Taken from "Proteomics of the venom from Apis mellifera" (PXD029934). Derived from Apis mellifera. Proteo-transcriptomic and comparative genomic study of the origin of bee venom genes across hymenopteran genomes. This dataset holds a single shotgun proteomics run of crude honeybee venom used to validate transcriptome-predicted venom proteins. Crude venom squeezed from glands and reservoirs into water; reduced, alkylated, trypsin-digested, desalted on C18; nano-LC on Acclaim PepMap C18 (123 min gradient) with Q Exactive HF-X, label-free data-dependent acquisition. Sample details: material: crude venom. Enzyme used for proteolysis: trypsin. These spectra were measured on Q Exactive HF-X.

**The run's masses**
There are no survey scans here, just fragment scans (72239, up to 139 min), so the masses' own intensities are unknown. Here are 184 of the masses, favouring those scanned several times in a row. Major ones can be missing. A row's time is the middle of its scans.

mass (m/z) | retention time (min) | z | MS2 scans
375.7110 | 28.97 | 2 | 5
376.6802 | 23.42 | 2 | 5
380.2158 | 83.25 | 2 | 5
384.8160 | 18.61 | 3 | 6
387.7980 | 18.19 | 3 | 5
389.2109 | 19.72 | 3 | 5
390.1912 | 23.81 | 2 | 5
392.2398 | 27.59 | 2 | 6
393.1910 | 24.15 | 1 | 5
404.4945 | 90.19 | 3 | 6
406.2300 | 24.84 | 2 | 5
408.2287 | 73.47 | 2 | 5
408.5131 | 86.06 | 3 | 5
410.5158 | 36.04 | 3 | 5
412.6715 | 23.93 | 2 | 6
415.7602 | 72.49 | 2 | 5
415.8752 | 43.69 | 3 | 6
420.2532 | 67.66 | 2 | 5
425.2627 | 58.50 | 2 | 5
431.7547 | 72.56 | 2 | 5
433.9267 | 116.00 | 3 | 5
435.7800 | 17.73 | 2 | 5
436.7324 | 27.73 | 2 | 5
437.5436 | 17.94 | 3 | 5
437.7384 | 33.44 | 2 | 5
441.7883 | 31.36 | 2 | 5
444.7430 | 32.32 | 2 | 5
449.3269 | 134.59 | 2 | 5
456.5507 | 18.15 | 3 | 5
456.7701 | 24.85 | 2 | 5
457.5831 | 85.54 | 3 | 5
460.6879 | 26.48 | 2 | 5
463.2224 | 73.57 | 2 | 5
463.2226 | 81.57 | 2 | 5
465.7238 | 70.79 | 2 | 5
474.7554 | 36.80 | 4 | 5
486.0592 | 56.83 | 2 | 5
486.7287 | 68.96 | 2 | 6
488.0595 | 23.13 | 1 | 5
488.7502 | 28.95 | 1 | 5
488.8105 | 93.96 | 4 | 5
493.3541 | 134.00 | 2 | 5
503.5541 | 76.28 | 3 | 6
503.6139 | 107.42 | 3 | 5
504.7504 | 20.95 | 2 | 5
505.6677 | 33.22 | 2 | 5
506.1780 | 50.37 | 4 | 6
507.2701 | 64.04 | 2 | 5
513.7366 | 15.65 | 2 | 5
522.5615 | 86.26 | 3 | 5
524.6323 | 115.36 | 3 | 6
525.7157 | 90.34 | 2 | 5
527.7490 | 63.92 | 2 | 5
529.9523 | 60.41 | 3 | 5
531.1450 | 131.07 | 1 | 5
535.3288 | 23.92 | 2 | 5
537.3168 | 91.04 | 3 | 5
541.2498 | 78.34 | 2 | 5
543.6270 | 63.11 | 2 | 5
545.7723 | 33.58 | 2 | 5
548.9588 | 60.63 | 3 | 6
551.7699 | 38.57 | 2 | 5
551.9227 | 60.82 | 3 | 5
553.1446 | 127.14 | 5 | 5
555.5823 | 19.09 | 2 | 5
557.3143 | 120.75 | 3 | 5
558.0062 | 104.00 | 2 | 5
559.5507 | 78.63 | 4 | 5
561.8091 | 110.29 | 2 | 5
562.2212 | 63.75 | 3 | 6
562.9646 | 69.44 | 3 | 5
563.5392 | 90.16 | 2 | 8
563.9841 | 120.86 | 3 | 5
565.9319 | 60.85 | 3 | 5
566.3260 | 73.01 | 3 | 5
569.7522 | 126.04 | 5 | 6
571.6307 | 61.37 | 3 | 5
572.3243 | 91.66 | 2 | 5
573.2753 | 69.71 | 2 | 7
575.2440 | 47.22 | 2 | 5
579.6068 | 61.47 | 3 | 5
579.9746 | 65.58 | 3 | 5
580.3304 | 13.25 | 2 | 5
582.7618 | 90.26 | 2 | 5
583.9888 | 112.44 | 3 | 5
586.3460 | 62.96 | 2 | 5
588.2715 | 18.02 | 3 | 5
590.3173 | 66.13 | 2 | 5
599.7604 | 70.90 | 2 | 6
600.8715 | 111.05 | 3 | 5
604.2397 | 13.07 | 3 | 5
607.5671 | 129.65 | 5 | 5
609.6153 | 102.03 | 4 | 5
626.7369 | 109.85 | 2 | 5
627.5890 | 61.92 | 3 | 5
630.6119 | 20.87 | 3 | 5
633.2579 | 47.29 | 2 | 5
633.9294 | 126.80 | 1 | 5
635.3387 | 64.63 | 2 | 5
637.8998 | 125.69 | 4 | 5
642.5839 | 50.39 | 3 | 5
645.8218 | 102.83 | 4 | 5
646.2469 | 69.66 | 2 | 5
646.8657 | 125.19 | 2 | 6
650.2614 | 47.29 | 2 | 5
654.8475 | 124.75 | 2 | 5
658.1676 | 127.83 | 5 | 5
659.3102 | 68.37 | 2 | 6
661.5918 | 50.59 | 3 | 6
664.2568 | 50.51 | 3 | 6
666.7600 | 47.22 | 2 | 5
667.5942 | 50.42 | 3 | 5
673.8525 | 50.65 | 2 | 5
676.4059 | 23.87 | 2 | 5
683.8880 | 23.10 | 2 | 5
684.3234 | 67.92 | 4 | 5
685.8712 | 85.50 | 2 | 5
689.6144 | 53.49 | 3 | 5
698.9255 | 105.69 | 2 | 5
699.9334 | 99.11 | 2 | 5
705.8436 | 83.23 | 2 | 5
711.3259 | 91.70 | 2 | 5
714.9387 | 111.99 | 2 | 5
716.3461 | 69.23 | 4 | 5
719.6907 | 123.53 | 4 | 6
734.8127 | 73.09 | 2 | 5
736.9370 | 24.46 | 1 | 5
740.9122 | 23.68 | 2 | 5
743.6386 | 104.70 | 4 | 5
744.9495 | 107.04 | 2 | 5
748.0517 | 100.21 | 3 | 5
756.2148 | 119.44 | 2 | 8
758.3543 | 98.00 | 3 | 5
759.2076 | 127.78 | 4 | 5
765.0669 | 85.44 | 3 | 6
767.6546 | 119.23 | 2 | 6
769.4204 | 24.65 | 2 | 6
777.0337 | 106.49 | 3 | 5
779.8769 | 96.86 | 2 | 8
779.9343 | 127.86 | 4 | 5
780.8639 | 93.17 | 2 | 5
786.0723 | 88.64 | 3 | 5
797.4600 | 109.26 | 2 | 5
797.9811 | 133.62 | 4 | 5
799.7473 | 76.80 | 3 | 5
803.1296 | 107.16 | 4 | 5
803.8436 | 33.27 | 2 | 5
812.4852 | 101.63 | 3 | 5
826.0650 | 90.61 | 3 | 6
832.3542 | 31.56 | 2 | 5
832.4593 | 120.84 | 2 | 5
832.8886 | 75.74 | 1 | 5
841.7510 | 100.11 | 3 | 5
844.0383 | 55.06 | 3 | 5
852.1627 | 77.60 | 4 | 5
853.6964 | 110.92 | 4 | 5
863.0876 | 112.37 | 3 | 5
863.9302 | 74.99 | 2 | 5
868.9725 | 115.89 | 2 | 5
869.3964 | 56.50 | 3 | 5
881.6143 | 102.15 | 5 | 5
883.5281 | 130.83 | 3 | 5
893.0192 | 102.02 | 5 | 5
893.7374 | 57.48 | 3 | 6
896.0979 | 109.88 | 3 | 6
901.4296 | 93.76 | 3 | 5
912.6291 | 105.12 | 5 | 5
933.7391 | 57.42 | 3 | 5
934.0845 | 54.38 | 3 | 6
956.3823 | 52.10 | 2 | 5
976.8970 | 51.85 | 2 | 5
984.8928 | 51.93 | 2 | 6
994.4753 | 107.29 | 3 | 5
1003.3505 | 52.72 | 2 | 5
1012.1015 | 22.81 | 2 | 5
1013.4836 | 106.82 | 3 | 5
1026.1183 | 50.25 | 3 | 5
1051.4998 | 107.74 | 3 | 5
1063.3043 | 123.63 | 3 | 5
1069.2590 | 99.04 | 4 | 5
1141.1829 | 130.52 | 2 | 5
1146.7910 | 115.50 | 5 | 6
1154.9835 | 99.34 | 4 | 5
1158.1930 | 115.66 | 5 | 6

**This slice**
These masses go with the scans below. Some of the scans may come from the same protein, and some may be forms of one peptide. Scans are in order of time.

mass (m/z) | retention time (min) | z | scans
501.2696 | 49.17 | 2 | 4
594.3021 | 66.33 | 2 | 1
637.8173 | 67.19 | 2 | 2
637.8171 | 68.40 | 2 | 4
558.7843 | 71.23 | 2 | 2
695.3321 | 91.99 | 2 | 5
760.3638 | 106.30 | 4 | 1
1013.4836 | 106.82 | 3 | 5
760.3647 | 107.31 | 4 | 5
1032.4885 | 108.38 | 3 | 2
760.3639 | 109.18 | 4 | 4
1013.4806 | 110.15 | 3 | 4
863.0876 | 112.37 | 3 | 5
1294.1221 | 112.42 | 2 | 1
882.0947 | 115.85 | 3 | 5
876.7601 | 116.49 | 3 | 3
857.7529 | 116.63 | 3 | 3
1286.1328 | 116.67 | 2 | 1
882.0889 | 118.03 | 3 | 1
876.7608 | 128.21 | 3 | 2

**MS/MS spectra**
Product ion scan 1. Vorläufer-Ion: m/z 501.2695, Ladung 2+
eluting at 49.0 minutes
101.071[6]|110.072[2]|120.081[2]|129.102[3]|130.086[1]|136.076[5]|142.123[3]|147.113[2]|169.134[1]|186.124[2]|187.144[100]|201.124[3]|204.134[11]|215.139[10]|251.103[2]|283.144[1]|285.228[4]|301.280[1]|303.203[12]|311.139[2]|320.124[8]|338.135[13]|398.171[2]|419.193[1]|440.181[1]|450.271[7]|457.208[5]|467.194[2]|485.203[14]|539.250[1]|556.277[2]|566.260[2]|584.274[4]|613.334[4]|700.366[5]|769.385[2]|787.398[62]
Annotated peaks: 147.113 (y(1)), 204.134 (y(2)), 303.203 (y(3)), 450.271 (y(4)), 613.334 (y(5)), 700.366 (y(6)), 787.398 (y(7)), 215.139 (b(2)), 129.102 (y(1)-H2O), 130.086 (y(1)-NH3), 186.124 (y(2)-H2O), 769.385 (y(7)-H2O), 187.144 (a(2)), 201.124 (int. IS), 251.103 (int. SY), 283.144 (int. YF-CO), 311.139 (int. YF), 320.124 (int. SSY-H2O), 338.135 (int. SSY), 398.171 (int. SYF), 485.203 (int. SSYF), 120.081 (immonium F), 136.076 (immonium Y)
Putative IDs:
- TISSYFVGK	99%

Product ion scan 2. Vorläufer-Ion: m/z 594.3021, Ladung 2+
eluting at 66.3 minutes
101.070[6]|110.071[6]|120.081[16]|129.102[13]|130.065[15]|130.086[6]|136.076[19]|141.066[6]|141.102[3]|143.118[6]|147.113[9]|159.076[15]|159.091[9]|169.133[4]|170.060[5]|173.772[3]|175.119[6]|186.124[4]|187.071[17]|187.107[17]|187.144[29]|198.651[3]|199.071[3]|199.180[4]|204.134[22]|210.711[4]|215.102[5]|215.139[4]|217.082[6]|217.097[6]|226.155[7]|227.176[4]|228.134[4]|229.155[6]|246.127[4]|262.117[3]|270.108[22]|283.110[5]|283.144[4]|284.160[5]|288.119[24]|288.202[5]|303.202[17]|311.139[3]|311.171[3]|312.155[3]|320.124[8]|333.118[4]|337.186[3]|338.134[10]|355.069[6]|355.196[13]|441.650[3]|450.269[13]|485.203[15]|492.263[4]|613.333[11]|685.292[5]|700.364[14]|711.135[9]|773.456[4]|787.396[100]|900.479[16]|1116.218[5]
Against scan 1, the neutral mass is about 186.07 Da heavier. The peaks in common include scan 1's y(1), y(2), y(3), y(4), y(5), y(6) and y(7).
Annotated peaks: 147.113 (y(1)), 204.134 (y(2)), 303.202 (y(3)), 450.269 (y(4)), 613.333 (y(5)), 700.364 (y(6)), 787.396 (y(7)), 900.479 (y(8)), 187.071 (b(2)), 288.119 (b(3)), 129.102 (y(1)-H2O), 130.086 (y(1)-NH3), 186.124 (y(2)-H2O), 187.107 (y(2)-NH3), 492.263 (y(9)-H2O++), 270.108 (b(3)-H2O), 159.076 (a(2)), 187.144 (int. TI-CO), 199.071 (int. DT-H2O), 215.139 (int. TI), 217.082 (int. DT), 283.144 (int. YF-CO), 311.139 (int. YF), 320.124 (int. SSY-H2O), 338.134 (int. SSY), 485.203 (int. SSYF), 120.081 (immonium F), 136.076 (immonium Y)
Putative IDs:
- ADTISSYFVGK	99%

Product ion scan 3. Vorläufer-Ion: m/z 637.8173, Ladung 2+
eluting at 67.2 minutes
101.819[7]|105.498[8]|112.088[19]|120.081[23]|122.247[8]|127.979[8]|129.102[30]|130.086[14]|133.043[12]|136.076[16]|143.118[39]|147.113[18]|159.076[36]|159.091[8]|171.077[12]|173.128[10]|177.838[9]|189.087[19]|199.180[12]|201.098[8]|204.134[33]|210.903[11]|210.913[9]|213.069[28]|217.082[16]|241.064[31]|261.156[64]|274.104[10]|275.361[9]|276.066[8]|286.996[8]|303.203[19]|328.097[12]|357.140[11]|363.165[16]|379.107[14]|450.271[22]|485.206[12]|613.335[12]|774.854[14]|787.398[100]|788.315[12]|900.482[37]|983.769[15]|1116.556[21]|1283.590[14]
Compared with scan 2, the neutral mass is about 87.03 Da heavier. Shared peaks include scan 2's y(1), y(2), y(3), y(4), y(5), y(7) and y(8). Moved by the same mass: that scan's b(2) to 274.104 (b(3) here).
Annotated peaks: 147.113 (y(1)), 204.134 (y(2)), 303.203 (y(3)), 450.271 (y(4)), 613.335 (y(5)), 787.398 (y(7)), 900.482 (y(8)), 1116.556 (y(10)), 159.076 (b(2)), 274.104 (b(3)), 129.102 (y(1)-H2O), 130.086 (y(1)-NH3), 357.140 (b(4)-H2O), 189.087 (int. DT-CO), 217.082 (int. DT), 485.206 (int. SSYF), 120.081 (immonium F), 136.076 (immonium Y)
Putative IDs:
- SADTISSYFVGK	99%

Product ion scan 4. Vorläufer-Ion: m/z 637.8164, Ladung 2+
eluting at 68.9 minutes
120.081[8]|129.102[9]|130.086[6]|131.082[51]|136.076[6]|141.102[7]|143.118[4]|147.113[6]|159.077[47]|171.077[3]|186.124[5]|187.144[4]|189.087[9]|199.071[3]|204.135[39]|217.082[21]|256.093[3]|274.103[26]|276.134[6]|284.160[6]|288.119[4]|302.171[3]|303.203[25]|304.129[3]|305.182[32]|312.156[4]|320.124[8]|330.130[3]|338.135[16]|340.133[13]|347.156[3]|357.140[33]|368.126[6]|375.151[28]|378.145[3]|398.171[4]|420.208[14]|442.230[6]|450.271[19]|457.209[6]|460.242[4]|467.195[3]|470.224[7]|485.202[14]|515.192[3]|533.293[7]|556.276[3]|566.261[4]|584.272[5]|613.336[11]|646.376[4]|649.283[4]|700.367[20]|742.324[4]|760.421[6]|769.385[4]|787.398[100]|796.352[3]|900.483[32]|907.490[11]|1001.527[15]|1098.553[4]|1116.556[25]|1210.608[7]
The same precursor as scan 3, but 2 min later. The peaks in common include scan 3's y(1), y(2), y(3), y(4), y(5), y(7), y(8) and y(10).
Annotated peaks: 147.113 (y(1)), 204.135 (y(2)), 303.203 (y(3)), 450.271 (y(4)), 613.336 (y(5)), 700.367 (y(6)), 787.398 (y(7)), 900.483 (y(8)), 1001.527 (y(9)), 1116.556 (y(10)), 159.077 (b(2)), 274.103 (b(3)), 375.151 (b(4)), 129.102 (y(1)-H2O), 130.086 (y(1)-NH3), 186.124 (y(2)-H2O), 769.385 (y(7)-H2O), 442.230 (y(8)-NH3++), 1098.553 (y(10)-H2O), 256.093 (b(3)-H2O), 357.140 (b(4)-H2O), 470.224 (b(5)-H2O), 131.082 (a(2)), 347.156 (a(4)), 189.087 (int. DT-CO), 199.071 (int. DT-H2O), 217.082 (int. DT), 284.160 (int. TIS-H2O), 288.119 (int. ADT), 302.171 (int. TIS), 320.124 (int. SSY-H2O), 338.135 (int. SSY), 398.171 (int. SYF), 485.202 (int. SSYF), 120.081 (immonium F), 136.076 (immonium Y)
Putative IDs:
- SADTISSYFVGK	99%

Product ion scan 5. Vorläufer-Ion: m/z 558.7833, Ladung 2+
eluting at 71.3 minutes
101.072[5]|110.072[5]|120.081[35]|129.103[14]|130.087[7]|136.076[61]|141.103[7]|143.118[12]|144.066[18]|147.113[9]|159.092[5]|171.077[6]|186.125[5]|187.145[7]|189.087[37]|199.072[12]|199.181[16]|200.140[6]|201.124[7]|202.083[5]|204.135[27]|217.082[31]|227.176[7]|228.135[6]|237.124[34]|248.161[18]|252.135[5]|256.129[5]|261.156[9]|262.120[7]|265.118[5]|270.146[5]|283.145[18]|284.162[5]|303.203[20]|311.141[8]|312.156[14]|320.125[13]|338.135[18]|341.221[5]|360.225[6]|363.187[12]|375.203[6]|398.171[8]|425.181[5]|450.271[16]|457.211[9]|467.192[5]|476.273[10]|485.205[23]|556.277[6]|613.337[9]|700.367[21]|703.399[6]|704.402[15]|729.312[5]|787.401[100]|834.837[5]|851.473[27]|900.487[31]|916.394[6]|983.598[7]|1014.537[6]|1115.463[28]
Compared with scan 2, the neutral mass is about 71.04 Da lighter. Recurring here: that scan's y(1), y(2), y(3), y(4), y(5), y(6), y(7) and y(8). Shifted by that mass: that scan's b(3) to 217.082 (b(2) here).
Annotated peaks: 147.113 (y(1)), 204.135 (y(2)), 303.203 (y(3)), 450.271 (y(4)), 613.337 (y(5)), 700.367 (y(6)), 787.401 (y(7)), 900.487 (y(8)), 217.082 (b(2)), 129.103 (y(1)-H2O), 130.087 (y(1)-NH3), 186.125 (y(2)-H2O), 199.072 (b(2)-H2O), 312.156 (b(3)-H2O), 189.087 (a(2)), 201.124 (int. IS), 283.145 (int. YF-CO), 311.141 (int. YF), 320.125 (int. SSY-H2O), 338.135 (int. SSY), 398.171 (int. SYF), 485.205 (int. SSYF), 120.081 (immonium F), 136.076 (immonium Y)
Putative IDs:
- DTISSYFVGK	99%

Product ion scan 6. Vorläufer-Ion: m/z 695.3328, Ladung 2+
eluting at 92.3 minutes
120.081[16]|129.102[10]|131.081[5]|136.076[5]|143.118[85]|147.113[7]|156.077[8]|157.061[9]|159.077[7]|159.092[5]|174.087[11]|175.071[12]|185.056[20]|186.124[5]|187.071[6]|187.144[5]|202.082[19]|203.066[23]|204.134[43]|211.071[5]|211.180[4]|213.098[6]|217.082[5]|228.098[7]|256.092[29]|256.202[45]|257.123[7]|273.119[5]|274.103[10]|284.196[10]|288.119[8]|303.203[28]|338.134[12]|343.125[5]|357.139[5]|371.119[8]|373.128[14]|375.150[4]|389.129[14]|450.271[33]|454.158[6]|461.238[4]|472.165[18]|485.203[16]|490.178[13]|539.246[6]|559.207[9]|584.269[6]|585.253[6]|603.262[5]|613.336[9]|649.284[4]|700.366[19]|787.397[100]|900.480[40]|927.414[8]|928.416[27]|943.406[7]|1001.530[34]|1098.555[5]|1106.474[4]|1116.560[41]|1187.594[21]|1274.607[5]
Relative to scan 3, the neutral mass is about 115.03 Da heavier. Recurring here: that scan's y(1), y(2), y(3), y(4), y(5), y(7), y(8) and y(10). Shifted by that mass: that scan's b(2) to 274.103 (b(3) here), b(3) to 389.129 (b(4) here).
Annotated peaks: 147.113 (y(1)), 204.134 (y(2)), 303.203 (y(3)), 450.271 (y(4)), 613.336 (y(5)), 700.366 (y(6)), 787.397 (y(7)), 900.480 (y(8)), 1001.530 (y(9)), 1116.560 (y(10)), 1187.594 (y(11)), 203.066 (b(2)), 274.103 (b(3)), 389.129 (b(4)), 490.178 (b(5)), 603.262 (b(6)), 129.102 (y(1)-H2O), 186.124 (y(2)-H2O), 1098.555 (y(10)-H2O), 185.056 (b(2)-H2O), 256.092 (b(3)-H2O), 371.119 (b(4)-H2O), 472.165 (b(5)-H2O), 585.253 (b(6)-H2O), 175.071 (a(2)), 131.081 (int. SA-CO), 159.077 (int. SA), 187.071 (int. AD), 217.082 (int. DT), 288.119 (int. ADT), 338.134 (int. SSY), 375.150 (int. SADT), 485.203 (int. SSYF), 120.081 (immonium F), 136.076 (immonium Y)
Putative IDs:
- N(deam)SADTISSYFVGK	99%

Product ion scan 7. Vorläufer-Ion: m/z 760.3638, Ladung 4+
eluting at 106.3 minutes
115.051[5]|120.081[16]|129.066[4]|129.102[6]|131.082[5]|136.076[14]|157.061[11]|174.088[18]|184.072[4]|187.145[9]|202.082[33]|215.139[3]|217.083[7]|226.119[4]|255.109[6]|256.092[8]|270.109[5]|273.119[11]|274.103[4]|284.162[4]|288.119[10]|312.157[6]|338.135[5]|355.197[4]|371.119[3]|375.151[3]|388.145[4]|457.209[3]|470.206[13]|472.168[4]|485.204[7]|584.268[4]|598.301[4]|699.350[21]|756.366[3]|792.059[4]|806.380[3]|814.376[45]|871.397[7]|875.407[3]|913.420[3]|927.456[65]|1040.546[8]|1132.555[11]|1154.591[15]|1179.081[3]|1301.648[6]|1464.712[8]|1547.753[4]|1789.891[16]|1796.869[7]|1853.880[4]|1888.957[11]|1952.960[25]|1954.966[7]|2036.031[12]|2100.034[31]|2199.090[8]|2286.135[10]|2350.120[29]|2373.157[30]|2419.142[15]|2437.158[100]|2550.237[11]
Annotated peaks: 470.206 (y(3)), 598.301 (y(4)), 699.350 (y(5)), 814.376 (y(6)), 927.456 (y(7)), 1040.546 (y(8)), 1154.591 (y(9)), 1301.648 (y(10)), 1464.712 (y(11)), 806.380 (y(12)++), 1796.869 (y(13)), 1853.880 (y(14)), 1952.960 (y(15)), 2100.034 (y(16)), 2350.120 (y(18)), 2437.158 (y(19)), 2550.237 (y(20)), 202.082 (b(2)), 273.119 (b(3)), 388.145 (b(4)), 129.102 (y(1)-H2O), 1547.753 (y(12)-CH4SO), 1789.891 (y(14)-CH4SO), 1888.957 (y(15)-CH4SO), 2036.031 (y(16)-CH4SO), 2199.090 (y(17)-CH4SO), 2286.135 (y(18)-CH4SO), 2373.157 (y(19)-CH4SO), 2419.142 (y(19)-H2O), 184.072 (b(2)-H2O), 255.109 (b(3)-H2O), 256.092 (b(3)-NH3), 371.119 (b(4)-NH3), 472.168 (b(5)-NH3), 584.268 (b(6)-H2O), 174.088 (a(2)), 187.145 (int. TI-CO), 215.139 (int. TI), 217.083 (int. DT), 270.109 (int. ADT-H2O), 274.103 (int. SAD), 288.119 (int. ADT), 338.135 (int. SSY), 375.151 (int. SADT), 485.204 (int. SSYF), 120.081 (immonium F), 136.076 (immonium Y)
Putative IDs:
- NSADTISSYFVGK(cam)M(ox)YFNLIDTKC(cam)YK	85%

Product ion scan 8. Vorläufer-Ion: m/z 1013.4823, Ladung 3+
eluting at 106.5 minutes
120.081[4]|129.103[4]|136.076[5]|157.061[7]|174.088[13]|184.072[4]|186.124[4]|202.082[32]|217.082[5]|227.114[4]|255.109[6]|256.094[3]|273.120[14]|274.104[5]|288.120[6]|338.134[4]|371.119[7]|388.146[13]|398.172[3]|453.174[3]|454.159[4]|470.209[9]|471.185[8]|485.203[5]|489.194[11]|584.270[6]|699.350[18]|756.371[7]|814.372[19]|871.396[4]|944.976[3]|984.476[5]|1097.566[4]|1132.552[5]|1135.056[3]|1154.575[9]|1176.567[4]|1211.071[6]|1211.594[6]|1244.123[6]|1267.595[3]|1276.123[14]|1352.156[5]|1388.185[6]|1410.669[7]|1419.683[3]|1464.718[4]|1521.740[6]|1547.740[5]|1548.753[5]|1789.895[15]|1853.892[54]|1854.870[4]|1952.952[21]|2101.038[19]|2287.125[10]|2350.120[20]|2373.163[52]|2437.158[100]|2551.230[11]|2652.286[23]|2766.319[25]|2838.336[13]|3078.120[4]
Annotated peaks: 470.209 (y(3)), 756.371 (y(5)), 871.396 (y(6)), 984.476 (y(7)), 1097.566 (y(8)), 1521.740 (y(11)), 1853.892 (y(14)), 1952.952 (y(15)), 2350.120 (y(18)), 2437.158 (y(19)), 2766.319 (y(22)), 202.082 (b(2)), 273.120 (b(3)), 388.146 (b(4)), 489.194 (b(5)), 129.103 (y(1)-H2O), 1789.895 (y(14)-CH4SO), 2373.163 (y(19)-CH4SO), 1410.669 (y(23)-NH3++), 184.072 (b(2)-H2O), 255.109 (b(3)-H2O), 256.094 (b(3)-NH3), 371.119 (b(4)-NH3), 471.185 (b(5)-H2O), 584.270 (b(6)-H2O), 2551.230 (b(22)-H2O), 1276.123 (b(22)-H2O++), 174.088 (a(2)), 186.124 (int. GK), 217.082 (int. DT), 274.104 (int. SAD), 288.120 (int. ADT), 338.134 (int. SSY), 398.172 (int. SYF), 485.203 (int. SSYF), 120.081 (immonium F), 136.076 (immonium Y)
Putative IDs:
- NSADTISSYFVGKM(ox)YFNLIDTK(cam)C(cam)YK	45%
- NSADTISSYFVGKM(ox)YFNLID(cam)TKC(cam)YK	30%
The doubt is over which residue is modified.

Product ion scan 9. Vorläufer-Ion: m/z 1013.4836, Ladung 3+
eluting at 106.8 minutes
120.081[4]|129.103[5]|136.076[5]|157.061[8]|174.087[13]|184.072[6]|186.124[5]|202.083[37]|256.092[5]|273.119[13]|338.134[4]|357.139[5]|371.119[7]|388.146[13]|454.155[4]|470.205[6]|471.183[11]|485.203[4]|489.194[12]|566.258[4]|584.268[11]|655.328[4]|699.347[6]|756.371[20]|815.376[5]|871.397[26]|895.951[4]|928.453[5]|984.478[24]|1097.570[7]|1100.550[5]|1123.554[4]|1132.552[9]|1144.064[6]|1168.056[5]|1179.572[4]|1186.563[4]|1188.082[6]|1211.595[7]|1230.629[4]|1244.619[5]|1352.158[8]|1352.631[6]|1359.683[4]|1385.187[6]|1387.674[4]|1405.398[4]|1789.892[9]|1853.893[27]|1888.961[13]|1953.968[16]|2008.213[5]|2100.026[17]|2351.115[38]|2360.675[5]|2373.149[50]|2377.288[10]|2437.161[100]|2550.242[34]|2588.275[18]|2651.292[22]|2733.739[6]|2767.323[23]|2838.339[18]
The same neutral mass as scan 7, in a different charge state. A modification may sit on another residue here, which would move the fragments between the two sites. Shared peaks include that scan's b(2), b(3), b(4), y(3), y(14), y(16), y(19) and y(20).
Annotated peaks: 470.205 (y(3)), 655.328 (y(4)), 756.371 (y(5)), 871.397 (y(6)), 984.478 (y(7)), 1097.570 (y(8)), 1853.893 (y(14)), 2100.026 (y(16)), 2437.161 (y(19)), 2550.242 (y(20)), 2651.292 (y(21)), 202.083 (b(2)), 273.119 (b(3)), 388.146 (b(4)), 489.194 (b(5)), 129.103 (y(1)-H2O), 1789.892 (y(14)-CH4SO), 1888.961 (y(15)-CH4SO), 2373.149 (y(19)-CH4SO), 184.072 (b(2)-H2O), 256.092 (b(3)-NH3), 371.119 (b(4)-NH3), 471.183 (b(5)-H2O), 584.268 (b(6)-H2O), 174.087 (a(2)), 186.124 (int. GK), 338.134 (int. SSY), 485.203 (int. SSYF), 120.081 (immonium F), 136.076 (immonium Y)
Putative IDs:
- NSADTISSYFVGKM(ox)YFNLIDTK(cam)C(cam)YK	85%

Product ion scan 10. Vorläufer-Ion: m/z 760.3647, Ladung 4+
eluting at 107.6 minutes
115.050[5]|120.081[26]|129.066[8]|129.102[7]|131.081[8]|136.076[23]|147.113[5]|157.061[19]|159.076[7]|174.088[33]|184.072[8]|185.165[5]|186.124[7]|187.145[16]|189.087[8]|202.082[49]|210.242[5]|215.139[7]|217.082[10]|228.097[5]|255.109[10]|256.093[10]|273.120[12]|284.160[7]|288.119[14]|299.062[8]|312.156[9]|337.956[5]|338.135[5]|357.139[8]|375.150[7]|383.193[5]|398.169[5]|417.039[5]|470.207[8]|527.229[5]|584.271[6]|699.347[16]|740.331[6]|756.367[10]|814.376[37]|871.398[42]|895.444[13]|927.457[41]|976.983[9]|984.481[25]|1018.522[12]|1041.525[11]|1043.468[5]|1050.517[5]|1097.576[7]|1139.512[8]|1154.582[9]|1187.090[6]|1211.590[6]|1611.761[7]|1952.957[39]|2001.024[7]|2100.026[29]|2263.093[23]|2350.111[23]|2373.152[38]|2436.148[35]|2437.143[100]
Annotated peaks: 147.113 (y(1)), 470.207 (y(3)), 699.347 (y(5)), 871.398 (y(6)), 984.481 (y(7)), 927.457 (y(14)++), 1952.957 (y(15)), 976.983 (y(15)++), 2100.026 (y(16)), 1050.517 (y(16)++), 2263.093 (y(17)), 2350.111 (y(18)), 2437.143 (y(19)), 202.082 (b(2)), 273.120 (b(3)), 129.102 (y(1)-H2O), 895.444 (y(14)-CH4SO++), 1018.522 (y(16)-CH4SO++), 2373.152 (y(19)-CH4SO), 184.072 (b(2)-H2O), 255.109 (b(3)-H2O), 256.093 (b(3)-NH3), 584.271 (b(6)-H2O), 174.088 (a(2)), 131.081 (int. SA-CO), 159.076 (int. SA), 186.124 (int. GK), 187.145 (int. TI-CO), 189.087 (int. DT-CO), 215.139 (int. TI), 217.082 (int. DT), 288.119 (int. ADT), 338.135 (int. SSY), 375.150 (int. SADT), 398.169 (int. SYF), 120.081 (immonium F), 136.076 (immonium Y)
Putative IDs:
- NSADTISSYFVGKM(ox)YFNLID(cam)TKC(cam)YK	50%
- NSADTISSYFVGKM(ox)YFNLIDTK(cam)C(cam)YK	15%
- NSADTISSYFVGK(cam)M(ox)YFNLIDTKC(cam)YK	5%
The doubt is over which residue is modified.

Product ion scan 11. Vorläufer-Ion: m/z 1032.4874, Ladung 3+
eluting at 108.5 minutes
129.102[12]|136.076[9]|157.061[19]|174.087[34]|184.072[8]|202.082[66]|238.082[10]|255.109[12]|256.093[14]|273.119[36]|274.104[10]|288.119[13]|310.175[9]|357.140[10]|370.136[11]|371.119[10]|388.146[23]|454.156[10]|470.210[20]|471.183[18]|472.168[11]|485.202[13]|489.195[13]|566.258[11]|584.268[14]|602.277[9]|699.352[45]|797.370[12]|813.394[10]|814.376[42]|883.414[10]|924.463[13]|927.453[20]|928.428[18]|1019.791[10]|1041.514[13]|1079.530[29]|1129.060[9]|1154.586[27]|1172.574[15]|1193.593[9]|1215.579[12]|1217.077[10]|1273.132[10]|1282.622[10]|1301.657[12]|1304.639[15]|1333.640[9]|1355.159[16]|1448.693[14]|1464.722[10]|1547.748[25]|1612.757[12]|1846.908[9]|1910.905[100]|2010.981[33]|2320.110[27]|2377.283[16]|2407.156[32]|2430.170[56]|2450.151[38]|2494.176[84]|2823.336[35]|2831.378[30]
Against scan 9, the neutral mass is about 57.01 Da heavier. Recurring here: that scan's b(2), b(3), b(4), b(5) and y(3). Moved by the same mass: that scan's y(8) to 1154.586 (y(9) here), y(14) to 1910.905, y(19) to 2494.176.
Annotated peaks: 310.175 (y(2)), 470.210 (y(3)), 699.352 (y(5)), 814.376 (y(6)), 927.453 (y(7)), 1154.586 (y(9)), 1301.657 (y(10)), 1464.722 (y(11)), 1910.905 (y(14)), 2320.110 (y(17)), 2407.156 (y(18)), 2494.176 (y(19)), 2823.336 (y(22)), 202.082 (b(2)), 273.119 (b(3)), 388.146 (b(4)), 489.195 (b(5)), 602.277 (b(6)), 129.102 (y(1)-H2O), 1547.748 (y(12)-CH4SO), 797.370 (y(12)-H2O++), 1846.908 (y(14)-CH4SO), 2430.170 (y(19)-CH4SO), 184.072 (b(2)-H2O), 255.109 (b(3)-H2O), 256.093 (b(3)-NH3), 370.136 (b(4)-H2O), 371.119 (b(4)-NH3), 471.183 (b(5)-H2O), 472.168 (b(5)-NH3), 584.268 (b(6)-H2O), 174.087 (a(2)), 274.104 (int. SAD), 288.119 (int. ADT), 485.202 (int. SSYF), 136.076 (immonium Y)
Putative IDs:
- NSADTISSYFVGK(glut)M(ox)YFNLIDTKC(cam)YK	85%

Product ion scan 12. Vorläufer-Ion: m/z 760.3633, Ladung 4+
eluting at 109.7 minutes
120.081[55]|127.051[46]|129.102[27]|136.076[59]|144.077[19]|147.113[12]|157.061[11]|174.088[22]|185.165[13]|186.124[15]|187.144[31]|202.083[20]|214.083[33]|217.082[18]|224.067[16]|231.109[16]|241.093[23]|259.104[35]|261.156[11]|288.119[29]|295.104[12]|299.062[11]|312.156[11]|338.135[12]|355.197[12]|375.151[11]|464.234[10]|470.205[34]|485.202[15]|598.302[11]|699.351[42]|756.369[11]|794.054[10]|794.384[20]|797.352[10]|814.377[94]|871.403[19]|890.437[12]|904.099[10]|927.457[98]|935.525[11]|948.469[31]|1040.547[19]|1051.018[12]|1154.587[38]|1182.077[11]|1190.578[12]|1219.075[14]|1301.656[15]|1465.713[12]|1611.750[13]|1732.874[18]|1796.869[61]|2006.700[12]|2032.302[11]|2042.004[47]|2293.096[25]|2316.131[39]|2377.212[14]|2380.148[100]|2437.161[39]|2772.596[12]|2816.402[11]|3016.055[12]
Same precursor as scan 7, but 3 min later. A modification may sit on another residue here, which would move the fragments between the two sites. The peaks in common include scan 7's y(3), y(4), y(5), y(6), y(7), y(8), y(9) and y(10).
Annotated peaks: 147.113 (y(1)), 470.205 (y(3)), 598.302 (y(4)), 699.351 (y(5)), 814.377 (y(6)), 927.457 (y(7)), 464.234 (y(7)++), 1040.547 (y(8)), 1154.587 (y(9)), 1301.656 (y(10)), 1611.750 (y(12)), 1796.869 (y(14)), 948.469 (y(15)++), 2293.096 (y(18)), 2380.148 (y(19)), 1190.578 (y(19)++), 794.054 (y(19)+++), 259.104 (b(2)), 129.102 (y(1)-H2O), 797.352 (y(6)-NH3), 1732.874 (y(14)-CH4SO), 890.437 (y(14)-NH3++), 2316.131 (y(19)-CH4SO), 241.093 (b(2)-H2O), 144.077 (a(1)), 231.109 (a(2)), 186.124 (int. GK), 217.082 (int. DT), 288.119 (int. ADT), 338.135 (int. SSY), 375.151 (int. SADT), 485.202 (int. SSYF), 120.081 (immonium F), 136.076 (immonium Y), 794.384 (y(19)+++ 13C)
Putative IDs:
- (cam)-NSADTISSYFVGKM(ox)YFNLIDTKC(cam)YK	55%

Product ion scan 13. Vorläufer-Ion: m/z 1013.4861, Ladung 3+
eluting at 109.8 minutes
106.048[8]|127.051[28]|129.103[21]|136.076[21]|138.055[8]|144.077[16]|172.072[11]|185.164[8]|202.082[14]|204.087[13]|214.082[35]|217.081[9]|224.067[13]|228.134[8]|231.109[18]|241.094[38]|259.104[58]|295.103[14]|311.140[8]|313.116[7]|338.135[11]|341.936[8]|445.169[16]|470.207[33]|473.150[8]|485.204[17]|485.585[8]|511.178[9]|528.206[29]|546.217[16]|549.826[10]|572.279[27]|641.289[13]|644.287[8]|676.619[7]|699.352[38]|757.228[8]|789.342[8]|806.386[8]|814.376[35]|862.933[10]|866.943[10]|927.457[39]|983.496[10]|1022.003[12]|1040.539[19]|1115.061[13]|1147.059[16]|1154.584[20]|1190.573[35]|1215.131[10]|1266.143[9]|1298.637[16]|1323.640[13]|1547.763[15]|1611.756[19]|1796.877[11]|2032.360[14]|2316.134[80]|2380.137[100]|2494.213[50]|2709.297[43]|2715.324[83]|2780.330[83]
The same neutral mass as scan 7, in a different charge state, but 3 min later. A modification may sit on another residue here, which would move the fragments between the two sites. The peaks in common include scan 7's y(3), y(5), y(6), y(7), y(8), y(9) and y(12)++.
Annotated peaks: 470.207 (y(3)), 699.352 (y(5)), 814.376 (y(6)), 927.457 (y(7)), 1040.539 (y(8)), 1154.584 (y(9)), 1611.756 (y(12)), 806.386 (y(12)++), 1796.877 (y(14)), 1022.003 (y(16)++), 1147.059 (y(18)++), 2380.137 (y(19)), 1190.573 (y(19)++), 2709.297 (y(22)), 2780.330 (y(23)), 172.072 (b(1)), 259.104 (b(2)), 445.169 (b(4)), 546.217 (b(5)), 129.103 (y(1)-H2O), 1547.763 (y(12)-CH4SO), 1115.061 (y(18)-CH4SO++), 2316.134 (y(19)-CH4SO), 241.094 (b(2)-H2O), 313.116 (b(3)-NH3), 528.206 (b(5)-H2O), 641.289 (b(6)-H2O), 144.077 (a(1)), 231.109 (a(2)), 217.081 (int. DT), 228.134 (int. NL), 311.140 (int. YF), 338.135 (int. SSY), 485.204 (int. SSYF), 136.076 (immonium Y)
Putative IDs:
- (cam)-NSADTISSYFVGKM(ox)YFNLIDTKC(cam)YK	90%

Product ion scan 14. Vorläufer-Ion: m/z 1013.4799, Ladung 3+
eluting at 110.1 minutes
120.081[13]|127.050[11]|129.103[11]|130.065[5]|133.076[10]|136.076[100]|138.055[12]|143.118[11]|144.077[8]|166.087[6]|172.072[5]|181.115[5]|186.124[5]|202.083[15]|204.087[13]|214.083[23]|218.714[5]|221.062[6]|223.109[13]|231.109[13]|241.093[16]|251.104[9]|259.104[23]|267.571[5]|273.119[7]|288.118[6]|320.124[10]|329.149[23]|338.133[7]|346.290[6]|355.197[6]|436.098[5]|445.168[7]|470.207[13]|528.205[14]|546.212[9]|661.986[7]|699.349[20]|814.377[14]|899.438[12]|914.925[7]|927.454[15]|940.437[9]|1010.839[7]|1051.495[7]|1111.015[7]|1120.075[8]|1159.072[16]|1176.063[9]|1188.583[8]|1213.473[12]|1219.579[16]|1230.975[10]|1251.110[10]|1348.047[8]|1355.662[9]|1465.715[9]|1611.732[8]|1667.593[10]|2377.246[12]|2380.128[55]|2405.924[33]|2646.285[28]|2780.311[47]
Annotated peaks: 470.207 (y(3)), 699.349 (y(5)), 814.377 (y(6)), 927.454 (y(7)), 1611.732 (y(12)), 2380.128 (y(19)), 2780.311 (y(23)), 172.072 (b(1)), 259.104 (b(2)), 445.168 (b(4)), 546.212 (b(5)), 129.103 (y(1)-H2O), 241.093 (b(2)-H2O), 528.205 (b(5)-H2O), 144.077 (a(1)), 231.109 (a(2)), 186.124 (int. GK), 223.109 (int. SY-CO), 251.104 (int. SY), 288.118 (int. ADT), 320.124 (int. SSY-H2O), 338.133 (int. SSY), 120.081 (immonium F), 136.076 (immonium Y)
Putative IDs:
- (cam)-NSADTISSYFVGKM(ox)YFNLIDTKC(cam)YK	35%

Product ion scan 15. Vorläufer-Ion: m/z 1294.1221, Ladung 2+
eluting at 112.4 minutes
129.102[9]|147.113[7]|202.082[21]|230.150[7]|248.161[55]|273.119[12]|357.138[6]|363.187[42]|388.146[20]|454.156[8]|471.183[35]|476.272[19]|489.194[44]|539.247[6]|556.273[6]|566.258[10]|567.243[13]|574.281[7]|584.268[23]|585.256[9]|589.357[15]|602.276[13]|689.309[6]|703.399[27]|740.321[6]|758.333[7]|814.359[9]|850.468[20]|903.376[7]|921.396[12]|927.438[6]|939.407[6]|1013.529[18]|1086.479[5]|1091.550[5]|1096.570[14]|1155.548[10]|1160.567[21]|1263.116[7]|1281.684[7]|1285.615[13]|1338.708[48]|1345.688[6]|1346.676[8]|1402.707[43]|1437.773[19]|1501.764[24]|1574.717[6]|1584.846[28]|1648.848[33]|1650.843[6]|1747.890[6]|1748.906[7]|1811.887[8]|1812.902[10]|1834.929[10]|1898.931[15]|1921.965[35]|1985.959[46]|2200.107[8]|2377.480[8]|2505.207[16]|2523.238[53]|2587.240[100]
Relative to scan 7, the neutral mass is about 451.20 Da lighter. Shared peaks include that scan's b(2), b(3) and b(4). Moved by the same mass: that scan's y(5) to 248.161 (y(2) here), y(6) to 363.187 (y(3) here), y(7) to 476.272 (y(4) here), y(8) to 589.357 (y(5) here), y(9) to 703.399 (y(6) here).
Annotated peaks: 147.113 (y(1)), 248.161 (y(2)), 363.187 (y(3)), 476.272 (y(4)), 589.357 (y(5)), 703.399 (y(6)), 850.468 (y(7)), 1013.529 (y(8)), 1160.567 (y(9)), 1345.688 (y(10)), 1402.707 (y(11)), 1501.764 (y(12)), 1648.848 (y(13)), 1811.887 (y(14)), 1898.931 (y(15)), 1985.959 (y(16)), 2200.107 (y(18)), 202.082 (b(2)), 273.119 (b(3)), 388.146 (b(4)), 489.194 (b(5)), 602.276 (b(6)), 689.309 (b(7)), 939.407 (b(9)), 1086.479 (b(10)), 1574.717 (b(14)), 129.102 (y(1)-H2O), 230.150 (y(2)-H2O), 1096.570 (y(9)-CH4SO), 1281.684 (y(10)-CH4SO), 1338.708 (y(11)-CH4SO), 1437.773 (y(12)-CH4SO), 1584.846 (y(13)-CH4SO), 1834.929 (y(15)-CH4SO), 1921.965 (y(16)-CH4SO), 1091.550 (y(18)-H2O++), 471.183 (b(5)-H2O), 584.268 (b(6)-H2O), 585.256 (b(6)-NH3), 758.333 (b(8)-H2O), 921.396 (b(9)-H2O), 574.281 (a(6)), 1285.615 (precursor-NH3++), 2587.240 (precursor), 1812.902 (y(14) 13C)
Putative IDs:
- NSADTISSYFVGK(cam)M(ox)YFNLIDTK	90%

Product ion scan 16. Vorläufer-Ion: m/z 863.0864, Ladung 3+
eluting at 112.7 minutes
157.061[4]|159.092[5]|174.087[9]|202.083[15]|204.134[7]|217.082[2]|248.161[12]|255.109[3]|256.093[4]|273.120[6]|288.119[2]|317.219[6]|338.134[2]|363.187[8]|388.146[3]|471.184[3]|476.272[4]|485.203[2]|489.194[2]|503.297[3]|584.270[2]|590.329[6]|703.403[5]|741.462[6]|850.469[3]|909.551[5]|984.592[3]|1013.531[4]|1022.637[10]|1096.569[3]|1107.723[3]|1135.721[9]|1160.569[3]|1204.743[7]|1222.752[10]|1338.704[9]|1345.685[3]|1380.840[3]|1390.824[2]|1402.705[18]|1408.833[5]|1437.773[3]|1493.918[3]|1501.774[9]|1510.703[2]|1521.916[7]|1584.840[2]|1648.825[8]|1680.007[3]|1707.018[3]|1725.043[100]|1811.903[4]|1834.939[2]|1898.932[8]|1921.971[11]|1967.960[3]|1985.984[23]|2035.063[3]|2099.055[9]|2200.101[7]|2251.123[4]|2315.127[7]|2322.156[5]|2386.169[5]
The same neutral mass as scan 15, at another charge and at about the same time. The peaks in common include that scan's y(9), y(10), y(11), y(12), y(14), y(15), y(16) and y(18).
Annotated peaks: 248.161 (y(2)), 363.187 (y(3)), 476.272 (y(4)), 703.403 (y(6)), 850.469 (y(7)), 1013.531 (y(8)), 1160.569 (y(9)), 1345.685 (y(10)), 1402.705 (y(11)), 1501.774 (y(12)), 1811.903 (y(14)), 1898.932 (y(15)), 1985.984 (y(16)), 2099.055 (y(17)), 2200.101 (y(18)), 2315.127 (y(19)), 2386.169 (y(20)), 202.083 (b(2)), 273.120 (b(3)), 388.146 (b(4)), 489.194 (b(5)), 1096.569 (y(9)-CH4SO), 1338.704 (y(11)-CH4SO), 1437.773 (y(12)-CH4SO), 1584.840 (y(13)-CH4SO), 1834.939 (y(15)-CH4SO), 1921.971 (y(16)-CH4SO), 1967.960 (y(16)-H2O), 2035.063 (y(17)-CH4SO), 2251.123 (y(19)-CH4SO), 2322.156 (y(20)-CH4SO), 255.109 (b(3)-H2O), 256.093 (b(3)-NH3), 471.184 (b(5)-H2O), 584.270 (b(6)-H2O), 174.087 (a(2)), 217.082 (int. DT), 288.119 (int. ADT), 338.134 (int. SSY), 485.203 (int. SSYF)
Putative IDs:
- NSADTISSYFVGK(cam)M(ox)YFNLIDTK	90%

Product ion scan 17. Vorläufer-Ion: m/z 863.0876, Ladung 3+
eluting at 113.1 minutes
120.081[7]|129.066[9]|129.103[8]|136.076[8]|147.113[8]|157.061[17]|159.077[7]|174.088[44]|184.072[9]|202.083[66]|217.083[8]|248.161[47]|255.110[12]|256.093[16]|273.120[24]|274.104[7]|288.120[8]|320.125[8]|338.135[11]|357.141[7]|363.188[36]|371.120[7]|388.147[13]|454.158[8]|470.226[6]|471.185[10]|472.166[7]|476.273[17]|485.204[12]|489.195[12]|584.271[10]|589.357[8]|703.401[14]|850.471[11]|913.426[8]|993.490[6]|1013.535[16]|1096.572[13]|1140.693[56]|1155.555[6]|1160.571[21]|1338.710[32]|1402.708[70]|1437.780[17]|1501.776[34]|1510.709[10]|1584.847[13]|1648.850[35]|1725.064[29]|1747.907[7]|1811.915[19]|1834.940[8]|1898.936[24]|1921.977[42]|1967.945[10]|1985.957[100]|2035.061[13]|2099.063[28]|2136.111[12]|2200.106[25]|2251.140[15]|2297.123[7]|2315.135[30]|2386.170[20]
The same precursor as scan 16 and at about the same time. Shared peaks include scan 16's y(12), y(14), y(15), y(16), y(17), y(18), y(19) and y(20).
Annotated peaks: 147.113 (y(1)), 248.161 (y(2)), 363.188 (y(3)), 476.273 (y(4)), 589.357 (y(5)), 703.401 (y(6)), 850.471 (y(7)), 1013.535 (y(8)), 1160.571 (y(9)), 1402.708 (y(11)), 1501.776 (y(12)), 1648.850 (y(13)), 1811.915 (y(14)), 1898.936 (y(15)), 1985.957 (y(16)), 993.490 (y(16)++), 2099.063 (y(17)), 2200.106 (y(18)), 2315.135 (y(19)), 2386.170 (y(20)), 202.083 (b(2)), 273.120 (b(3)), 388.147 (b(4)), 489.195 (b(5)), 129.103 (y(1)-H2O), 1096.572 (y(9)-CH4SO), 1338.710 (y(11)-CH4SO), 1437.780 (y(12)-CH4SO), 1584.847 (y(13)-CH4SO), 1747.907 (y(14)-CH4SO), 1834.940 (y(15)-CH4SO), 1921.977 (y(16)-CH4SO), 2035.061 (y(17)-CH4SO), 2136.111 (y(18)-CH4SO), 2251.140 (y(19)-CH4SO), 2297.123 (y(19)-H2O), 184.072 (b(2)-H2O), 255.110 (b(3)-H2O), 256.093 (b(3)-NH3), 371.120 (b(4)-NH3), 471.185 (b(5)-H2O), 472.166 (b(5)-NH3), 584.271 (b(6)-H2O), 174.088 (a(2)), 159.077 (int. SA), 217.083 (int. DT), 274.104 (int. SAD), 288.120 (int. ADT), 320.125 (int. SSY-H2O), 338.135 (int. SSY), 485.204 (int. SSYF), 120.081 (immonium F), 136.076 (immonium Y)
Putative IDs:
- NSADTISSYFVGK(cam)M(ox)YFNLIDTK	75%

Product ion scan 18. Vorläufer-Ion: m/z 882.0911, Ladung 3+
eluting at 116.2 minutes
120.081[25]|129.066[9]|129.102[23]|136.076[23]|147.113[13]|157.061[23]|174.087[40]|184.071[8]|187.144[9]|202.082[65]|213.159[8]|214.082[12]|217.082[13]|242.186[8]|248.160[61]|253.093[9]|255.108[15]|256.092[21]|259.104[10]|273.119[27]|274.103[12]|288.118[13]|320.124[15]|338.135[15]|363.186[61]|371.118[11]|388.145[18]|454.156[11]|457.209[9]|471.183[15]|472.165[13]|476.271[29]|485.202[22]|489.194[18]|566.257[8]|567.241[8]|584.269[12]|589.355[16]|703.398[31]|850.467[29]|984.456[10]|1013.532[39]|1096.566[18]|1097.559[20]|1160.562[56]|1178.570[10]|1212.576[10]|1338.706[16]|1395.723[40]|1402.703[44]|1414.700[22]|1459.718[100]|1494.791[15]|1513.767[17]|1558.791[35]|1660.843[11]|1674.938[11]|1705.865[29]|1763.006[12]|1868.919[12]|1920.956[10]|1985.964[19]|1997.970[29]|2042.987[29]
Against scan 16, the neutral mass is about 57.01 Da heavier. The peaks in common include scan 16's b(5), y(2), y(3), y(4), y(6), y(7), y(8) and y(9). Moved by the same mass: scan 16's y(10) to 1402.703, y(11) to 1459.718, y(12) to 1558.791, y(14) to 1868.919, y(16) to 2042.987.
Annotated peaks: 147.113 (y(1)), 248.160 (y(2)), 363.186 (y(3)), 476.271 (y(4)), 589.355 (y(5)), 703.398 (y(6)), 850.467 (y(7)), 1013.532 (y(8)), 1160.562 (y(9)), 1402.703 (y(10)), 1459.718 (y(11)), 1558.791 (y(12)), 1705.865 (y(13)), 1868.919 (y(14)), 2042.987 (y(16)), 202.082 (b(2)), 273.119 (b(3)), 388.145 (b(4)), 489.194 (b(5)), 129.102 (y(1)-H2O), 1096.566 (y(9)-CH4SO), 1395.723 (y(11)-CH4SO), 1494.791 (y(12)-CH4SO), 184.071 (b(2)-H2O), 255.108 (b(3)-H2O), 256.092 (b(3)-NH3), 371.118 (b(4)-NH3), 471.183 (b(5)-H2O), 472.165 (b(5)-NH3), 584.269 (b(6)-H2O), 174.087 (a(2)), 217.082 (int. DT), 274.103 (int. SAD), 288.118 (int. ADT), 320.124 (int. SSY-H2O), 338.135 (int. SSY), 485.202 (int. SSYF), 120.081 (immonium F), 136.076 (immonium Y)
Putative IDs:
- NSADTISSYFVGK(glut)M(ox)YFNLIDTK	90%

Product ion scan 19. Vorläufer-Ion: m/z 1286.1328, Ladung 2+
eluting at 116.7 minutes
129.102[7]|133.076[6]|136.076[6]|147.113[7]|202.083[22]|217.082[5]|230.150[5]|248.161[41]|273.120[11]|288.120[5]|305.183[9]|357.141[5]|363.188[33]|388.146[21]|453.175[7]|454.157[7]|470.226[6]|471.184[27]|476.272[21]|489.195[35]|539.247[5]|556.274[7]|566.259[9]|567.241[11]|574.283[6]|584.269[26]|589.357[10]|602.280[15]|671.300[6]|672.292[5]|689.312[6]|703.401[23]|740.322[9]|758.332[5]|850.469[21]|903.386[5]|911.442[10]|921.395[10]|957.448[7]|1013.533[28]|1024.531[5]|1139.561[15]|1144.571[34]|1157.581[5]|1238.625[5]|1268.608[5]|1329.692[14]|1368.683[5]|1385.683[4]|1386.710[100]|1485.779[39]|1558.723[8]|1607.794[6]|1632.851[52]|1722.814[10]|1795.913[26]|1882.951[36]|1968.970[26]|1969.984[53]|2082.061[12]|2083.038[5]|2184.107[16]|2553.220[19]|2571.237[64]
Against scan 15, this peptide measures about 15.98 Da lighter. Recurring here: scan 15's y(1), y(2), y(3), y(4), y(5), y(6), y(7) and y(8). Shifted by that mass: that scan's b(14) to 1558.723, y(9) to 1144.571, y(10) to 1329.692, y(11) to 1386.710, y(12) to 1485.779.
Annotated peaks: 147.113 (y(1)), 248.161 (y(2)), 363.188 (y(3)), 476.272 (y(4)), 589.357 (y(5)), 703.401 (y(6)), 850.469 (y(7)), 1013.533 (y(8)), 1144.571 (y(9)), 1329.692 (y(10)), 1386.710 (y(11)), 1485.779 (y(12)), 1632.851 (y(13)), 1795.913 (y(14)), 1882.951 (y(15)), 1969.984 (y(16)), 2184.107 (y(18)), 202.083 (b(2)), 273.120 (b(3)), 388.146 (b(4)), 489.195 (b(5)), 602.280 (b(6)), 689.312 (b(7)), 1558.723 (b(14)), 129.102 (y(1)-H2O), 230.150 (y(2)-H2O), 471.184 (b(5)-H2O), 584.269 (b(6)-H2O), 671.300 (b(7)-H2O), 758.332 (b(8)-H2O), 921.395 (b(9)-H2O), 574.283 (a(6)), 2571.237 (precursor), 217.082 (int. DT), 288.120 (int. ADT), 136.076 (immonium Y)
Putative IDs:
- NSADTISSYFVGK(cam)MYFNLIDTK	90%

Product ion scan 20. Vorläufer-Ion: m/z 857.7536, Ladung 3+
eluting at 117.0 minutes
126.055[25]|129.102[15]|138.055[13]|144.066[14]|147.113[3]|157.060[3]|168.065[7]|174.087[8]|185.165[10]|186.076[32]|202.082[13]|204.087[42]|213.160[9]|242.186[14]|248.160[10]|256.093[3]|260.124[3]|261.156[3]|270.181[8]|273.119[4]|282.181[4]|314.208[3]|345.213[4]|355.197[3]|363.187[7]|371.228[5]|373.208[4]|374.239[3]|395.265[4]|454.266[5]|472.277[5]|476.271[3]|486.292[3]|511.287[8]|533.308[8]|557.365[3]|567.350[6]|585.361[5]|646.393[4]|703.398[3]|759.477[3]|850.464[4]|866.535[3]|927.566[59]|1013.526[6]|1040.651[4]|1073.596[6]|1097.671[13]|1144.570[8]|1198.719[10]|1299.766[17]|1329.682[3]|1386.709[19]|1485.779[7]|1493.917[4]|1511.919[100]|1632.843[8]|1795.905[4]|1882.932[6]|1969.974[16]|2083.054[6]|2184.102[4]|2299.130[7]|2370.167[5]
Same neutral mass as scan 19, at another charge and at about the same time. Shared peaks include that scan's y(10), y(11), y(12), y(13), y(14), y(15), y(16) and y(18).
Annotated peaks: 147.113 (y(1)), 248.160 (y(2)), 363.187 (y(3)), 476.271 (y(4)), 703.398 (y(6)), 850.464 (y(7)), 1013.526 (y(8)), 1144.570 (y(9)), 1329.682 (y(10)), 1386.709 (y(11)), 1485.779 (y(12)), 1632.843 (y(13)), 1795.905 (y(14)), 1882.932 (y(15)), 1969.974 (y(16)), 2083.054 (y(17)), 2184.102 (y(18)), 2299.130 (y(19)), 2370.167 (y(20)), 202.082 (b(2)), 273.119 (b(3)), 129.102 (y(1)-H2O), 256.093 (b(3)-NH3), 174.087 (a(2))
Putative IDs:
- NSADTISSYFVGK(cam)MYFNLIDTK	90%

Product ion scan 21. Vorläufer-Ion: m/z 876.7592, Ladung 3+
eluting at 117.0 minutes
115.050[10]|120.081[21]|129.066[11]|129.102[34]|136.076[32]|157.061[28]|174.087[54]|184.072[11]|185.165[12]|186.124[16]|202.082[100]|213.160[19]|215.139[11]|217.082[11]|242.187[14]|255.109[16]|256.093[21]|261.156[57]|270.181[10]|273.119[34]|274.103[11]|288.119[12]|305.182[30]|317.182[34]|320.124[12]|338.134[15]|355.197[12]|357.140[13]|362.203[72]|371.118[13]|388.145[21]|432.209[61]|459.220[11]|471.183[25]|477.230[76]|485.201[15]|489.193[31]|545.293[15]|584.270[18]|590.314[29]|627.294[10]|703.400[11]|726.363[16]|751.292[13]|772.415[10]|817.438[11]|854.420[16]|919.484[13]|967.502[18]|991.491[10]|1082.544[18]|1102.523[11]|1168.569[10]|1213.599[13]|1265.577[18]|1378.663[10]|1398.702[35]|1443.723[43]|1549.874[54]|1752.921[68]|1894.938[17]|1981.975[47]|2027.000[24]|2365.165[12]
Annotated peaks: no assignments
Putative IDs: not identified

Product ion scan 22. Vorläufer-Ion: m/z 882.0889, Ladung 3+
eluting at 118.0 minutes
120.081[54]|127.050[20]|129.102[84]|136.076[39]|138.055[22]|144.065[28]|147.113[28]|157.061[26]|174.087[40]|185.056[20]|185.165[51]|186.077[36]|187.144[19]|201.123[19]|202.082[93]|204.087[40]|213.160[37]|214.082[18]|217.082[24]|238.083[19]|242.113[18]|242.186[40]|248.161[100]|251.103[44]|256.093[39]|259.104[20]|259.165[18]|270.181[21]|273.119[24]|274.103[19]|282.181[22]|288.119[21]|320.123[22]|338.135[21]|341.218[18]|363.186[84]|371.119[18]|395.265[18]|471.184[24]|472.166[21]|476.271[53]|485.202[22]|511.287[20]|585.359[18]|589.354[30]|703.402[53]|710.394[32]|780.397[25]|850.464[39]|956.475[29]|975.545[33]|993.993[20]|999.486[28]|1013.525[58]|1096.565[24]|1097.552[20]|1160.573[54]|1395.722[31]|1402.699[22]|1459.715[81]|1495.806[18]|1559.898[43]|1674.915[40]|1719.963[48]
The same precursor as scan 18, but 2 min later. Recurring here: scan 18's y(4), y(5), y(6), y(7), y(8), y(9), y(10) and y(11).
Annotated peaks: 147.113 (y(1)), 248.161 (y(2)), 363.186 (y(3)), 476.271 (y(4)), 589.354 (y(5)), 703.402 (y(6)), 850.464 (y(7)), 1013.525 (y(8)), 1160.573 (y(9)), 1402.699 (y(10)), 1459.715 (y(11)), 202.082 (b(2)), 273.119 (b(3)), 129.102 (y(1)-H2O), 1096.565 (y(9)-CH4SO), 1395.722 (y(11)-CH4SO), 185.056 (b(2)-NH3), 256.093 (b(3)-NH3), 371.119 (b(4)-NH3), 471.184 (b(5)-H2O), 472.166 (b(5)-NH3), 174.087 (a(2)), 201.123 (int. IS), 217.082 (int. DT), 251.103 (int. SY), 274.103 (int. SAD), 288.119 (int. ADT), 320.123 (int. SSY-H2O), 338.135 (int. SSY), 341.218 (int. NLI), 485.202 (int. SSYF), 120.081 (immonium F), 136.076 (immonium Y)
Putative IDs:
- NSADTISSYFVGK(glut)M(ox)YFNLIDTK	90%

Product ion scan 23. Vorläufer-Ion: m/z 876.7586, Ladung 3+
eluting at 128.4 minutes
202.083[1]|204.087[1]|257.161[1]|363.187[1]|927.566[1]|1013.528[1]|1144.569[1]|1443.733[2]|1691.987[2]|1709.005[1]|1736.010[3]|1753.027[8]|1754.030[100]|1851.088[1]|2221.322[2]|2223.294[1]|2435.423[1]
Annotated peaks: 363.187 (y(3)), 1013.528 (y(8)), 1144.569 (y(9)), 202.083 (b(2))
Putative IDs:
- NSADTISSYFVGK(glut)MYFNLIDTK	35%

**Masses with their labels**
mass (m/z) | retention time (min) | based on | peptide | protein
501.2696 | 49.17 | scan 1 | TISSYFVGK | Phospholipase A2 (P00630)
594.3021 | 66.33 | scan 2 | ADTISSYFVGK | Phospholipase A2 (P00630)
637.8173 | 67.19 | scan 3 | SADTISSYFVGK | Phospholipase A2 (P00630)
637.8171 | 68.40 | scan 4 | SADTISSYFVGK | Phospholipase A2 (P00630)
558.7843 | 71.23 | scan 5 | DTISSYFVGK | Phospholipase A2 (P00630)
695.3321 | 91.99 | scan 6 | N(deam)SADTISSYFVGK | Phospholipase A2 (P00630)
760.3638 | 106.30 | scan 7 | NSADTISSYFVGK(cam)M(ox)YFNLIDTKC(cam)YK | Phospholipase A2 (P00630)
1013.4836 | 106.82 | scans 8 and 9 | NSADTISSYFVGKM(ox)YFNLIDTK(cam)C(cam)YK | Phospholipase A2 (P00630)
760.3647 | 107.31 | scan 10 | NSADTISSYFVGKM(ox)YFNLID(cam)TKC(cam)YK (only a guess) | Phospholipase A2 (P00630), if the peptide is right
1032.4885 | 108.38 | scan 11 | NSADTISSYFVGK(glut)M(ox)YFNLIDTKC(cam)YK | Phospholipase A2 (P00630)
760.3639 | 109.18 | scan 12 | (cam)-NSADTISSYFVGKM(ox)YFNLIDTKC(cam)YK (uncertain) | Phospholipase A2 (P00630), if the peptide is right
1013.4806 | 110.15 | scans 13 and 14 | (cam)-NSADTISSYFVGKM(ox)YFNLIDTKC(cam)YK | Phospholipase A2 (P00630)
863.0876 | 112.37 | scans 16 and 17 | NSADTISSYFVGK(cam)M(ox)YFNLIDTK | Phospholipase A2 (P00630)
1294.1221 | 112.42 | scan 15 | NSADTISSYFVGK(cam)M(ox)YFNLIDTK | Phospholipase A2 (P00630)
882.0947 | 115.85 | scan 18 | NSADTISSYFVGK(glut)M(ox)YFNLIDTK | Phospholipase A2 (P00630)
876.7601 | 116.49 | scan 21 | unassigned | -
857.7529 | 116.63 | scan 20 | NSADTISSYFVGK(cam)MYFNLIDTK | Phospholipase A2 (P00630)
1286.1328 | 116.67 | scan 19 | NSADTISSYFVGK(cam)MYFNLIDTK | Phospholipase A2 (P00630)
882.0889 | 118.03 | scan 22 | NSADTISSYFVGK(glut)M(ox)YFNLIDTK | Phospholipase A2 (P00630)
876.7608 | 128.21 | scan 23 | NSADTISSYFVGK(glut)MYFNLIDTK (only a guess) | Phospholipase A2 (P00630), if the peptide is right

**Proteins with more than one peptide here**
- Scans 1, 2, 3, 4, 5, 6, 7, 9, 11, 13, 15, 16, 18, 19, 20 and 22: 7 peptides of Phospholipase A2 (P00630). These scans cover residues 106-130 of its 167 residues. Scans 8, 10, 12, 14, 17 and 23 may belong here too.